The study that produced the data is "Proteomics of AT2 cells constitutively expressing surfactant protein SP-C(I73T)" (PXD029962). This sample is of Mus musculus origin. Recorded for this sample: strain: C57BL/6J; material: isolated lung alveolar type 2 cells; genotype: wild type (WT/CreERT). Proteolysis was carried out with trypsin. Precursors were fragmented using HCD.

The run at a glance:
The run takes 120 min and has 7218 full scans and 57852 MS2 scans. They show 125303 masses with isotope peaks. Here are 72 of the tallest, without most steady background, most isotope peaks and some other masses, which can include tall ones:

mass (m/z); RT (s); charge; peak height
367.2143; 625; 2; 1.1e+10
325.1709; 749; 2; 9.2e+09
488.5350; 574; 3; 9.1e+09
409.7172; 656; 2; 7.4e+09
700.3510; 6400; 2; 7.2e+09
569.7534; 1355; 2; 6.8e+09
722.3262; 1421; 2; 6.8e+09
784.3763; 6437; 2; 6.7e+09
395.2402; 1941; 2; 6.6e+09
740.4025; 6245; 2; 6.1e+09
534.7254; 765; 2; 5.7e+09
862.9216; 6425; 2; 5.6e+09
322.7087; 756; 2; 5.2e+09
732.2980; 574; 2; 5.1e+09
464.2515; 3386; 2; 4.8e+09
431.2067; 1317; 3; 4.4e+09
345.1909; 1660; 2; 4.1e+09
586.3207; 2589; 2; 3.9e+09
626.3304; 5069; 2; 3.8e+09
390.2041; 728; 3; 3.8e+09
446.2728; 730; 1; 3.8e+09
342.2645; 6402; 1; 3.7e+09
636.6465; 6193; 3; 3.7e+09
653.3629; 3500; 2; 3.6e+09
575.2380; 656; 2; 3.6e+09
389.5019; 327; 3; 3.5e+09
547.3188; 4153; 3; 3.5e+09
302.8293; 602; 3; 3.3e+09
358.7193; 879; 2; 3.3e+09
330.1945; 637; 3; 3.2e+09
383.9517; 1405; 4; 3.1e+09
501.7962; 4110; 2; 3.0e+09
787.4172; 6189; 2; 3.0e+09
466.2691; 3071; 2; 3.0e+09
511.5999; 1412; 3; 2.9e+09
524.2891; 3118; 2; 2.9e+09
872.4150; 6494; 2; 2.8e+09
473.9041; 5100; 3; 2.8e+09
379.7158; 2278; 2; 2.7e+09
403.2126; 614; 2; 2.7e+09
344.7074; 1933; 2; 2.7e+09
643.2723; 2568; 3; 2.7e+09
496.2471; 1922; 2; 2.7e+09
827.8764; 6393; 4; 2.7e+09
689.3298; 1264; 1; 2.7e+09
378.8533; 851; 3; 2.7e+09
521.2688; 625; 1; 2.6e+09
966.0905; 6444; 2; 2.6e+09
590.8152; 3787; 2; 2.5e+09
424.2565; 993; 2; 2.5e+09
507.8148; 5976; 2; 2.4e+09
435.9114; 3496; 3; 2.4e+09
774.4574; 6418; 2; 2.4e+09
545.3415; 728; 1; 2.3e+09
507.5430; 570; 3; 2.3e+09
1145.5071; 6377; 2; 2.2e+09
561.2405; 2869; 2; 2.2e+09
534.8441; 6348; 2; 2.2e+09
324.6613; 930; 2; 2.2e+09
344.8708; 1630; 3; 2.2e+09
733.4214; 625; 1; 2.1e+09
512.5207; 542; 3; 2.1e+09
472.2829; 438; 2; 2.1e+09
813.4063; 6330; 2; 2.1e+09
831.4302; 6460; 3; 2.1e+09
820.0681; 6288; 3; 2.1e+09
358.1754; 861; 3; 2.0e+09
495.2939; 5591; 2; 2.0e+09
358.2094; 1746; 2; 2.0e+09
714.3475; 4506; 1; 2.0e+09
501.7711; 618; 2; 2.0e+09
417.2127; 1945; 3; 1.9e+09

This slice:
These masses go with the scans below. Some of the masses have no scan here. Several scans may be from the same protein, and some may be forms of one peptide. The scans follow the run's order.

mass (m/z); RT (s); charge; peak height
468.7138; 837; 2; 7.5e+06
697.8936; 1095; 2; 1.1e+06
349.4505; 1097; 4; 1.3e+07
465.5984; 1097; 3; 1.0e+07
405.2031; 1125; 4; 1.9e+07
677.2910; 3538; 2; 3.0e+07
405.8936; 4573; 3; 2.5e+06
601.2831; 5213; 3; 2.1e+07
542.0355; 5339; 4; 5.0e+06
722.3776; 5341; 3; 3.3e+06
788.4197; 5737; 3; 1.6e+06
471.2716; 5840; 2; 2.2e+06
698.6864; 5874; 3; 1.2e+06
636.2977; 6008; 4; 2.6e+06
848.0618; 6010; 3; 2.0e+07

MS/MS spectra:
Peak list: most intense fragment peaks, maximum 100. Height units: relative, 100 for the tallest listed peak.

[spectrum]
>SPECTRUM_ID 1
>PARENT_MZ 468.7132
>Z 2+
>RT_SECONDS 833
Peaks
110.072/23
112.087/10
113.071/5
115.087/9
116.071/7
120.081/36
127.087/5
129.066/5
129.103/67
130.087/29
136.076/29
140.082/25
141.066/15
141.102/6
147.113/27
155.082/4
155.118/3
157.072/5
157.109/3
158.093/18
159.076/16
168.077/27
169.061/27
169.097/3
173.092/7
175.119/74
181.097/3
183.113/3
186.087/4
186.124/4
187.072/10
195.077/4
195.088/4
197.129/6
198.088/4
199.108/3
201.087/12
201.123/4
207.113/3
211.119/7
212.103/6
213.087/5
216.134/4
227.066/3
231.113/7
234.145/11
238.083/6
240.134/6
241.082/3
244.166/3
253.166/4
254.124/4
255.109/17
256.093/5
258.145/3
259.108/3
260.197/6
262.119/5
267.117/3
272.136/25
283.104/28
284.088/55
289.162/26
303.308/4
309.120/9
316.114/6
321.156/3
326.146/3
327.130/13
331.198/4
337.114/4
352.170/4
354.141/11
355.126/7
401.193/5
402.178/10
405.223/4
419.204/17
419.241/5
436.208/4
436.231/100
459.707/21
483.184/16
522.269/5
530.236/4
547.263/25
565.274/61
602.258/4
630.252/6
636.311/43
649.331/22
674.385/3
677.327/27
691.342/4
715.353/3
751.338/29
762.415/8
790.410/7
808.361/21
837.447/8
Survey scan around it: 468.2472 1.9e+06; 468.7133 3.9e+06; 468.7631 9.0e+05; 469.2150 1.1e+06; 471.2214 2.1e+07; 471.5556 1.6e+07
Match: QGDAEFNR
Assignment confidence: 0.99
Source protein: Alpha-actinin-4 (Actn4, P57780)
Annotation: 112.09 is immonium R-NH3 | 120.08 is immonium F | 157.11 is y1-H2O | 158.09 is a2 | 159.08 is internal DA-CO | 168.08 is b2-H2O | 169.06 is b2-NH3 | 173.09 is internal AE-CO | 175.12 is y1 | 186.09 is b2 | 187.07 is internal DA | 201.09 is internal AE | 262.12 is internal FN | 272.14 is y2-NH3 | 283.10 is b3-H2O | 284.09 is b3-NH3 | 289.16 is y2 | 316.11 is internal DAE | 354.14 is b4-H2O | 355.13 is b4-NH3 | 419.20 is y3-NH3 | 436.23 is y3 | 459.71 is p-H2O++ | 483.18 is b5-H2O | 547.26 is y4-H2O | 565.27 is y4 | 630.25 is b6-H2O | 636.31 is y5 | 751.34 is y6 | 808.36 is y7

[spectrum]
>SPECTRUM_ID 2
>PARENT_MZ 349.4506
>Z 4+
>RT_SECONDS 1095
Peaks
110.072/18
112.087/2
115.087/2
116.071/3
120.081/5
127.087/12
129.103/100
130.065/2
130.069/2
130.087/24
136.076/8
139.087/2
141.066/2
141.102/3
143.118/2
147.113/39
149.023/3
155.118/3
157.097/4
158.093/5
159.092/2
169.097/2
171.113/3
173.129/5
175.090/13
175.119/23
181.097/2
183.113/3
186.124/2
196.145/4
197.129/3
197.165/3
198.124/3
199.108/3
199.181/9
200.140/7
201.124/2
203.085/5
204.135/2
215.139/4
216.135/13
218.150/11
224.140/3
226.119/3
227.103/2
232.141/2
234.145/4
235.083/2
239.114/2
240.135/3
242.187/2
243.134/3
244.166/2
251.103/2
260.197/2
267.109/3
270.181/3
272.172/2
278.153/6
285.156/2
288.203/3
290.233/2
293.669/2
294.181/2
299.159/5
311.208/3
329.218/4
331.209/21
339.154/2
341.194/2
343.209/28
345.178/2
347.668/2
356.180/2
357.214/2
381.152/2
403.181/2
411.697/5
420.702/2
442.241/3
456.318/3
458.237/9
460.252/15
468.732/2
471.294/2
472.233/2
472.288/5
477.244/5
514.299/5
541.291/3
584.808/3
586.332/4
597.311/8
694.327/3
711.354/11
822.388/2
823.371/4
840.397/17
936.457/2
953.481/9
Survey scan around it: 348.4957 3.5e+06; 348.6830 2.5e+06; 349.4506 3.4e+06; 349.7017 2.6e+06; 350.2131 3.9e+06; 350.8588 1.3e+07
Match: IISKIENHEGVR
Assignment confidence: 0.99
Source protein: Pyruvate kinase PKM (Pkm, P52480)
Annotation: 110.07 is immonium H | 112.09 is immonium R-NH3 | 158.09 is y1-NH3 | 175.12 is y1 | 199.18 is a2 | 299.16 is y5++ | 311.21 is internal ISK-H2O | 329.22 is internal ISK | 331.21 is y3 | 347.67 is y6-NH3++ | 356.18 is y6++ | 381.15 is internal ENH | 411.70 is y7-H2O++ | 420.70 is y7++ | 442.24 is y4-H2O | 460.25 is y4 | 468.73 is y8-NH3++ | 477.24 is y8++ | 541.29 is y9++ | 584.81 is y10++ | 597.31 is y5 | 694.33 is y6-NH3 | 711.35 is y6 | 822.39 is y7-H2O | 823.37 is y7-NH3 | 840.40 is y7 | 936.46 is y8-NH3 | 953.48 is y8

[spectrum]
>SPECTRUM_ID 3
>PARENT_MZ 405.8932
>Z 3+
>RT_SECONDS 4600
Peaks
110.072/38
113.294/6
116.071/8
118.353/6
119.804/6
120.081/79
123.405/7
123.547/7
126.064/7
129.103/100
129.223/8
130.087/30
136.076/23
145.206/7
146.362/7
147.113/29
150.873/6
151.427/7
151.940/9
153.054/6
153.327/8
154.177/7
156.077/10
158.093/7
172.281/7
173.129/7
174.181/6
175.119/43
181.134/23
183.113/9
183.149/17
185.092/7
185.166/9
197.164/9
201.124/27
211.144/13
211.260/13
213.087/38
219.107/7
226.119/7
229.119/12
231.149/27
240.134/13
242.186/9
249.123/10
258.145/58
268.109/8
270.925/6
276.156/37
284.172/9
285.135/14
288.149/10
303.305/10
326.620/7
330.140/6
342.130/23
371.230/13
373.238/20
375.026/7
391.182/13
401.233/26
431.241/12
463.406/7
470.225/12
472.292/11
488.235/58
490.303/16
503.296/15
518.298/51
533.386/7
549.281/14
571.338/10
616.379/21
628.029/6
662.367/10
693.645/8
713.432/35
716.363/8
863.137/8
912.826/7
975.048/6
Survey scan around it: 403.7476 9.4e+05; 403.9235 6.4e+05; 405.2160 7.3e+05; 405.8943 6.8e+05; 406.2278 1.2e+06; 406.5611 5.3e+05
Match: KIEFPLPDEK
Assignment confidence: 0.99
Source protein: 26S proteasome regulatory subunit 4 (Psmc1, P62192)
Annotation: 120.08 is immonium F | 129.10 is y1-H2O | 130.09 is y1-NH3 | 147.11 is y1 | 242.19 is b2 | 258.15 is y2-H2O | 276.16 is y2 | 342.13 is internal PDE | 371.23 is b3 | 391.18 is y3 | 470.23 is y4-H2O | 488.24 is y4 | 490.30 is a4 | 518.30 is b4

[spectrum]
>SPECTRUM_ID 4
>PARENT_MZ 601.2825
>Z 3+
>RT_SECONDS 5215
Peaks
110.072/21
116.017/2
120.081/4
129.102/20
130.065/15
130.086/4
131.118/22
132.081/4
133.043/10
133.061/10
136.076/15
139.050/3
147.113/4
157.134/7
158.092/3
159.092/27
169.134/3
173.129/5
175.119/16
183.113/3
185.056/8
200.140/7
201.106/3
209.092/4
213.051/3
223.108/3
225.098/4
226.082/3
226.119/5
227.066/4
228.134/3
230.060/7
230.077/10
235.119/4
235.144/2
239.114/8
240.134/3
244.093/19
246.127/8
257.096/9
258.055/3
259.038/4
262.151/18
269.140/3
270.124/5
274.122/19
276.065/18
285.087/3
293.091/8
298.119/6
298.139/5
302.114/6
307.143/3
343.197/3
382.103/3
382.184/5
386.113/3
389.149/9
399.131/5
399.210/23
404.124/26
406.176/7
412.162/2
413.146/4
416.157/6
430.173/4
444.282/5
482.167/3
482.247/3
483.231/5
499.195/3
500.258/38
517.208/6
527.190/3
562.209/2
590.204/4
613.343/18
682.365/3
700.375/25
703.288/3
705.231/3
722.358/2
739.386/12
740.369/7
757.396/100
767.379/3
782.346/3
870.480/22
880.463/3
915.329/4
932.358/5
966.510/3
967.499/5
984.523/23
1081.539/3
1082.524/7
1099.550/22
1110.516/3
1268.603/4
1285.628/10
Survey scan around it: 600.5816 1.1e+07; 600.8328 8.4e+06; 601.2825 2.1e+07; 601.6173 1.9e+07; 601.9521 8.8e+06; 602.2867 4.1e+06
Match: IC[+57.0215]DQWDNLGSLTHSR
Assignment confidence: 0.99
Source protein: Alpha-actinin-4 (Actn4, P57780)
Annotation: 110.07 is immonium H | 133.04 is immonium C(cam) | 158.09 is y1-NH3 | 159.09 is immonium W | 175.12 is y1 | 200.14 is internal NL-CO | 225.10 is internal HS | 228.13 is internal NL | 230.08 is internal DN | 239.11 is internal TH | 244.09 is internal DQ | 246.13 is a2 | 262.15 is y2 | 274.12 is b2 | 276.07 is internal C[+57.0215]D | 302.11 is internal WD | 382.18 is y3-NH3 | 389.15 is b3 | 399.21 is y3 | 404.12 is internal C[+57.0215]DQ | 416.16 is internal WDN | 430.17 is internal DQW | 482.25 is y4-H2O | 483.23 is y4-NH3 | 499.20 is b4-H2O | 500.26 is y4 | 517.21 is b4 | 590.20 is internal C[+57.0215]DQW | 613.34 is y5 | 682.37 is y6-H2O | 700.38 is y6 | 703.29 is b5 | 739.39 is y7-H2O | 740.37 is y7-NH3 | 757.40 is y7 | 870.48 is y8 | 915.33 is b7-NH3 | 932.36 is b7 | 966.51 is y9-H2O | 967.50 is y9-NH3 | 984.52 is y9 | 1081.54 is y10-H2O | 1082.52 is y10-NH3 | 1099.55 is y10 | 1268.60 is y11-NH3 | 1285.63 is y11

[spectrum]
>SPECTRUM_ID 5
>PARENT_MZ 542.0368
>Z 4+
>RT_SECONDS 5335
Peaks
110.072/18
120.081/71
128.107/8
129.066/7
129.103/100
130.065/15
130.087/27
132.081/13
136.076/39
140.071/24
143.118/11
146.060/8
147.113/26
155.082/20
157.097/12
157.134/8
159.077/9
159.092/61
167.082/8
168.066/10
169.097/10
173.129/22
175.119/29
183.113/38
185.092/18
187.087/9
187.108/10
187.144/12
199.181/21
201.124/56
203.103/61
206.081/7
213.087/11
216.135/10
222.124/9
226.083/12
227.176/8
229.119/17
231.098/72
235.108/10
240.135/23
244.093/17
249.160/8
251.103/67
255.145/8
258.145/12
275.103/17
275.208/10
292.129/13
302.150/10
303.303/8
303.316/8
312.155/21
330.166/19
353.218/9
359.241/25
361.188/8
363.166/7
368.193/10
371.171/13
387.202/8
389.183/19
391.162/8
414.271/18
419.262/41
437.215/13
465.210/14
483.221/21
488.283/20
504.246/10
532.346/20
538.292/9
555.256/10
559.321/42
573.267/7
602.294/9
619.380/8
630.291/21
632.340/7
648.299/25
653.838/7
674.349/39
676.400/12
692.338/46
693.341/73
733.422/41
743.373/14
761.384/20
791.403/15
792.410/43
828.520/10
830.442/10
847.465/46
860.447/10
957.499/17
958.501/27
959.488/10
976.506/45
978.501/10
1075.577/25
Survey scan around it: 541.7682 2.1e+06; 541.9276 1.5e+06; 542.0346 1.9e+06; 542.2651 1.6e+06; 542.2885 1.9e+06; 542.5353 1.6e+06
Match: EKGADFLVTEVENGGSLGSKK
Assignment confidence: 0.99
Source protein: Pyruvate kinase PKM (Pkm, P52480)
Annotation: 120.08 is immonium F | 129.10 is y1-H2O | 130.09 is y1-NH3 | 147.11 is y1 | 185.09 is b4-NH3++ | 240.14 is b2-H2O | 244.09 is internal GAD | 258.15 is b2 | 275.21 is y2 | 312.16 is internal VTE-H2O | 330.17 is internal VTE | 368.19 is b4-H2O | 391.16 is internal GADF | 419.26 is y4 | 483.22 is b5-H2O | 532.35 is y5 | 538.29 is y11++ | 619.38 is y6 | 630.29 is b6-H2O | 648.30 is b6 | 676.40 is y7 | 733.42 is y8 | 743.37 is b7-H2O | 761.38 is b7 | 830.44 is y9-NH3 | 847.47 is y9 | 860.45 is b8 | 958.50 is y10-H2O | 959.49 is y10-NH3 | 976.51 is y10 | 1075.58 is y11

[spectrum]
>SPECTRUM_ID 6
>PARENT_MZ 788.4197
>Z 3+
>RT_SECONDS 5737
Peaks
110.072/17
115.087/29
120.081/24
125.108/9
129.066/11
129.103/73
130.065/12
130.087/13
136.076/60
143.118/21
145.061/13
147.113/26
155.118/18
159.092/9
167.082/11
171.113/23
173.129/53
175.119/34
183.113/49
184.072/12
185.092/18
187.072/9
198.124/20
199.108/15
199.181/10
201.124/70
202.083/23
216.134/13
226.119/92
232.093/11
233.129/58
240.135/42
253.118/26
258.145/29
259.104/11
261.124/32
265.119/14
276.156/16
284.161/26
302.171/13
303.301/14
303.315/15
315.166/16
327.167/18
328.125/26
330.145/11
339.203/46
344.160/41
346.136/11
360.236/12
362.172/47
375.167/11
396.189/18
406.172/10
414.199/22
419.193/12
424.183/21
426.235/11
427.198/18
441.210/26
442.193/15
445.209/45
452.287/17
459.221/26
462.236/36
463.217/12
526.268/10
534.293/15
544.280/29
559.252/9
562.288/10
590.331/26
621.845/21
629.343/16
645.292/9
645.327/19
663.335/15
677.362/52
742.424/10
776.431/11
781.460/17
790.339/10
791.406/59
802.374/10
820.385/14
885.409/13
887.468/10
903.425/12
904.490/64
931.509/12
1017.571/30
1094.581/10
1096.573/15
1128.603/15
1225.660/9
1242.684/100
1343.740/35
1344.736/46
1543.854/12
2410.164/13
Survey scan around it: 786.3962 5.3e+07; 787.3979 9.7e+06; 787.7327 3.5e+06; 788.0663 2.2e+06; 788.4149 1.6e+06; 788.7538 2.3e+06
Match: LSGSNPYTTVTPQIINSKWEK
Assignment confidence: 0.99
Source protein: Alpha-actinin-4 (Actn4, P57780)
Annotation: 129.10 is y1-H2O | 130.09 is y1-NH3 | 136.08 is immonium Y | 145.06 is internal SG | 147.11 is y1 | 159.09 is immonium W | 171.11 is internal TP-CO | 173.13 is a2 | 183.11 is b2-H2O | 184.07 is internal SN-H2O | 198.12 is internal PQ-CO | 199.11 is internal TP | 201.12 is b2 | 202.08 is internal SN | 216.13 is internal SK | 226.12 is internal PQ | 232.09 is internal SGS | 233.13 is internal PY-CO | 240.14 is b3-H2O | 258.15 is b3 | 259.10 is internal GSN | 261.12 is internal PY | 265.12 is internal YT | 276.16 is y2 | 284.16 is internal TTV-H2O | 302.17 is internal TTV | 315.17 is internal INS | 327.17 is b4-H2O | 339.20 is internal PQI | 344.16 is internal PYT-H2O | 346.14 is internal SGSN | 362.17 is internal PYT | 375.17 is internal NPY | 426.24 is internal VTPQ | 441.21 is b5-H2O | 442.19 is b5-NH3 | 445.21 is y3-NH3 | 452.29 is internal PQII | 459.22 is b5 | 462.24 is y3 | 463.22 is internal PYTT | 562.29 is internal PYTTV | 590.33 is y4 | 621.85 is y10++ | 663.34 is internal PYTTVT | 677.36 is y5 | 791.41 is y6 | 802.37 is b8-H2O | 820.39 is b8 | 887.47 is y7-NH3 | 903.43 is b9-H2O | 904.49 is y7 | 1017.57 is y8 | 1128.60 is y9-NH3 | 1225.66 is y10-NH3 | 1242.68 is y10 | 1343.74 is y11 | 1344.74 is y11 isotope | 1543.85 is y13

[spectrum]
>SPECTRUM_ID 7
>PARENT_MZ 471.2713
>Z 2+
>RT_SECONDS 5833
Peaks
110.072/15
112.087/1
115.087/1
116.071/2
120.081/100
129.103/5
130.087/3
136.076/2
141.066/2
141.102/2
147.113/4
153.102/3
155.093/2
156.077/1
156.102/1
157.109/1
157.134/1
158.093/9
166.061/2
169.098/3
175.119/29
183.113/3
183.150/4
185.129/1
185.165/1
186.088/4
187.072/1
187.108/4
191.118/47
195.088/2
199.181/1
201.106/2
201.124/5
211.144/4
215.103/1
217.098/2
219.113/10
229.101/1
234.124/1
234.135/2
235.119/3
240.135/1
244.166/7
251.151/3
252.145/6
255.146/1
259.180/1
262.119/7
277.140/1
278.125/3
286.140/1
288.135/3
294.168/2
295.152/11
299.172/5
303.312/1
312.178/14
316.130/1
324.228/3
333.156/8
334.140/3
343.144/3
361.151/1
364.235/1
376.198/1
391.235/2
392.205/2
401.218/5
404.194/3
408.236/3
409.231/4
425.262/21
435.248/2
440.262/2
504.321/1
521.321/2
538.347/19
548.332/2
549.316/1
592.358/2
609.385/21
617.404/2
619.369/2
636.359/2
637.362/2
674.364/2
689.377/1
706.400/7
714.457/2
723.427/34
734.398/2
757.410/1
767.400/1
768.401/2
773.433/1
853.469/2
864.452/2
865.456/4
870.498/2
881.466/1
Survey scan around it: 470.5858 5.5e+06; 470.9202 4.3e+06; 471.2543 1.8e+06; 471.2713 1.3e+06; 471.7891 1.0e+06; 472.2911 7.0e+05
Match: AFNALIHR
Assignment confidence: 0.99
Source protein: Alpha-actinin-4 (Actn4, P57780)
Annotation: 110.07 is immonium H | 112.09 is immonium R-NH3 | 120.08 is immonium F | 157.11 is y1-H2O | 157.13 is internal AL-CO | 158.09 is y1-NH3 | 175.12 is y1 | 185.13 is internal AL | 186.09 is internal NA | 191.12 is a2 | 219.11 is b2 | 234.12 is internal FN-CO | 251.15 is internal IH | 262.12 is internal FN | 294.17 is y2-H2O | 295.15 is y2-NH3 | 299.17 is internal NAL | 312.18 is y2 | 316.13 is b3-NH3 | 333.16 is b3 | 364.24 is internal LIH | 376.20 is a4 | 404.19 is b4 | 408.24 is y3-NH3 | 425.26 is y3 | 521.32 is y4-NH3 | 538.35 is y4 | 592.36 is y5-NH3 | 609.39 is y5 | 706.40 is y6-NH3 | 723.43 is y6 | 853.47 is y7-NH3 | 870.50 is y7

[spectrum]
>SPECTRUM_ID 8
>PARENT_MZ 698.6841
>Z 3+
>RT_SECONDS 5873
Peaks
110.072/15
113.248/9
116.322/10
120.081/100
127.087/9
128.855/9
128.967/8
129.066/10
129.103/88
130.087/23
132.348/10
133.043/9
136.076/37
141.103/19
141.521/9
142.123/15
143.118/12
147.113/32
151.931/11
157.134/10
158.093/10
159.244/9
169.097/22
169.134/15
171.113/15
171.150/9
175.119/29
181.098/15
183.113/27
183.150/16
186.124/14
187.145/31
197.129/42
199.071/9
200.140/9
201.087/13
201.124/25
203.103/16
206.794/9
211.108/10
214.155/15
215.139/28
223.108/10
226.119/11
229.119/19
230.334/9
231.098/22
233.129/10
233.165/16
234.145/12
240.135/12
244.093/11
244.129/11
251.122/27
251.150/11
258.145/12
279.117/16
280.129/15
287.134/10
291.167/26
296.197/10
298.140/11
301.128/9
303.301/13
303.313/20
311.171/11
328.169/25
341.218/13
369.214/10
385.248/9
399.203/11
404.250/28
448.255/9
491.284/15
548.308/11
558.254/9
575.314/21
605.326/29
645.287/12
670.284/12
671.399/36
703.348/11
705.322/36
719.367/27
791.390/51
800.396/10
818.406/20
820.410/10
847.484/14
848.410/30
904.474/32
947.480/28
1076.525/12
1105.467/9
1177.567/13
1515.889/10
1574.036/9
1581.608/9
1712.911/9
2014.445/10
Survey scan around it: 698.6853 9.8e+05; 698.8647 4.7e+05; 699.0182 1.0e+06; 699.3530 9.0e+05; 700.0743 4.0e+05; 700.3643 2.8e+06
Match: [+57.0215]-EKGADFLVTEVENGGSLGSK
Assignment confidence: 0.40
Other possibilities: EKGAD[+57.0215]FLVTEVENGGSLGSK (confidence 0.25); EK[+57.0215]GADFLVTEVENGGSLGSK (confidence 0.05)
The fragments leave the site open.
Source protein: Pyruvate kinase PKM (Pkm, P52480), if the peptide is right
Annotation, taking the likeliest candidate: 120.08 is immonium F | 129.10 is y1-H2O | 130.09 is y1-NH3 | 147.11 is y1 | 234.15 is y2 | 240.14 is internal GSL-H2O | 244.09 is internal GAD | 258.15 is internal GSL | 291.17 is y3 | 298.14 is b2-NH3 | 404.25 is y4 | 491.28 is y5 | 548.31 is y6 | 558.25 is b5 | 605.33 is y7 | 705.32 is b6 | 719.37 is y8 | 800.40 is b7-H2O | 818.41 is b7 | 848.41 is y9 | 947.48 is y10 | 1076.53 is y11 | 1177.57 is y12

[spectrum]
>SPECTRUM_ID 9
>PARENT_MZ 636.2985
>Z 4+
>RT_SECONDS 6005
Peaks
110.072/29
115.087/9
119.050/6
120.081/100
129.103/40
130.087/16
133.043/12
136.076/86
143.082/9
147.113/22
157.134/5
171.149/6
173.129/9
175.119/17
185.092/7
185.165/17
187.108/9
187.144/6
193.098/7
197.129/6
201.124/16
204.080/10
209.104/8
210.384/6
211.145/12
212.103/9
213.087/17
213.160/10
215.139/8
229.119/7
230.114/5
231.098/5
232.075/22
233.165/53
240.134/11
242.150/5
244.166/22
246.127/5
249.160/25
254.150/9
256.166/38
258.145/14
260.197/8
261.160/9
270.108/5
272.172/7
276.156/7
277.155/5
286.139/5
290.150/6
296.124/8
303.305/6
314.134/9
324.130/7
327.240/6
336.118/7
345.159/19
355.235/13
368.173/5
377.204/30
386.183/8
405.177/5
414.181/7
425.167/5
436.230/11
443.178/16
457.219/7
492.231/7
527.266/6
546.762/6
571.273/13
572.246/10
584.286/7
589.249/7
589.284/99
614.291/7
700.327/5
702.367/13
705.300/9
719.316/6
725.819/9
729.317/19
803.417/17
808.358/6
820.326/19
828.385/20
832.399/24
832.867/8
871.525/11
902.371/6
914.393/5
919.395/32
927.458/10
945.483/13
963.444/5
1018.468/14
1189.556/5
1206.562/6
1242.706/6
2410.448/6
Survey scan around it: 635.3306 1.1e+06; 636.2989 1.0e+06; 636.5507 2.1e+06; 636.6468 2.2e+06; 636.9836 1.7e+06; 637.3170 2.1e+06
Compared with scan 1, this peptide measures about 1605.75 Da heavier. Recurring here: that scan's y1, y3 and y7.
Match: AC[+57.0215]LISLGYDVENDRQGDAEFNR
Assignment confidence: 0.90
Source protein: Alpha-actinin-4 (Actn4, P57780)
Annotation: 120.08 is immonium F | 133.04 is immonium C(cam) | 136.08 is immonium Y | 175.12 is y1 | 204.08 is a2 | 232.08 is b2 | 240.13 is internal SLG-H2O | 258.15 is internal SLG | 336.12 is internal GYD | 345.16 is b3 | 436.23 is y3 | 527.27 is b5-H2O | 546.76 is y9++ | 725.82 is y12++ | 808.36 is y7 | 832.87 is y14++ | 914.39 is y15++ | 919.40 is y8-NH3

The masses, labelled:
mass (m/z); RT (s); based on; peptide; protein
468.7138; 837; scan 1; QGDAEFNR; Actn4
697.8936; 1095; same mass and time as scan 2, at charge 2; IISKIENHEGVR; Pkm
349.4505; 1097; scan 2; IISKIENHEGVR; Pkm
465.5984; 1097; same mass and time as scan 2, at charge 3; IISKIENHEGVR; Pkm
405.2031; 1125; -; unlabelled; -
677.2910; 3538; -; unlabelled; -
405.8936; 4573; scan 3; KIEFPLPDEK; Psmc1
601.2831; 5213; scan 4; IC[+57.0215]DQWDNLGSLTHSR; Actn4
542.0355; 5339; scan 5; EKGADFLVTEVENGGSLGSKK; Pkm
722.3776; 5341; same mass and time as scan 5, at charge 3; EKGADFLVTEVENGGSLGSKK; Pkm
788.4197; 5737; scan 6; LSGSNPYTTVTPQIINSKWEK; Actn4
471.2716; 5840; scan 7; AFNALIHR; Actn4
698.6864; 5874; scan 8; [+57.0215]-EKGADFLVTEVENGGSLGSK (only a guess); Pkm, if the peptide is right
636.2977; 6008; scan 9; AC[+57.0215]LISLGYDVENDRQGDAEFNR; Actn4
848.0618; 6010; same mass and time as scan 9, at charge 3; AC[+57.0215]LISLGYDVENDRQGDAEFNR; Actn4

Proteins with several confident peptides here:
- Scans 1, 4, 6, 7 and 9: 5 peptides of Alpha-actinin-4 (Actn4, P57780). These scans cover residues 198-205, 499-513, 606-626 and 793-814 of its 912 residues.
- Scans 2 and 5: 2 peptides of Pyruvate kinase PKM (Pkm, P52480). These scans cover residues 187-207 and 267-278 of its 531 residues. Scan 8 may belong here too.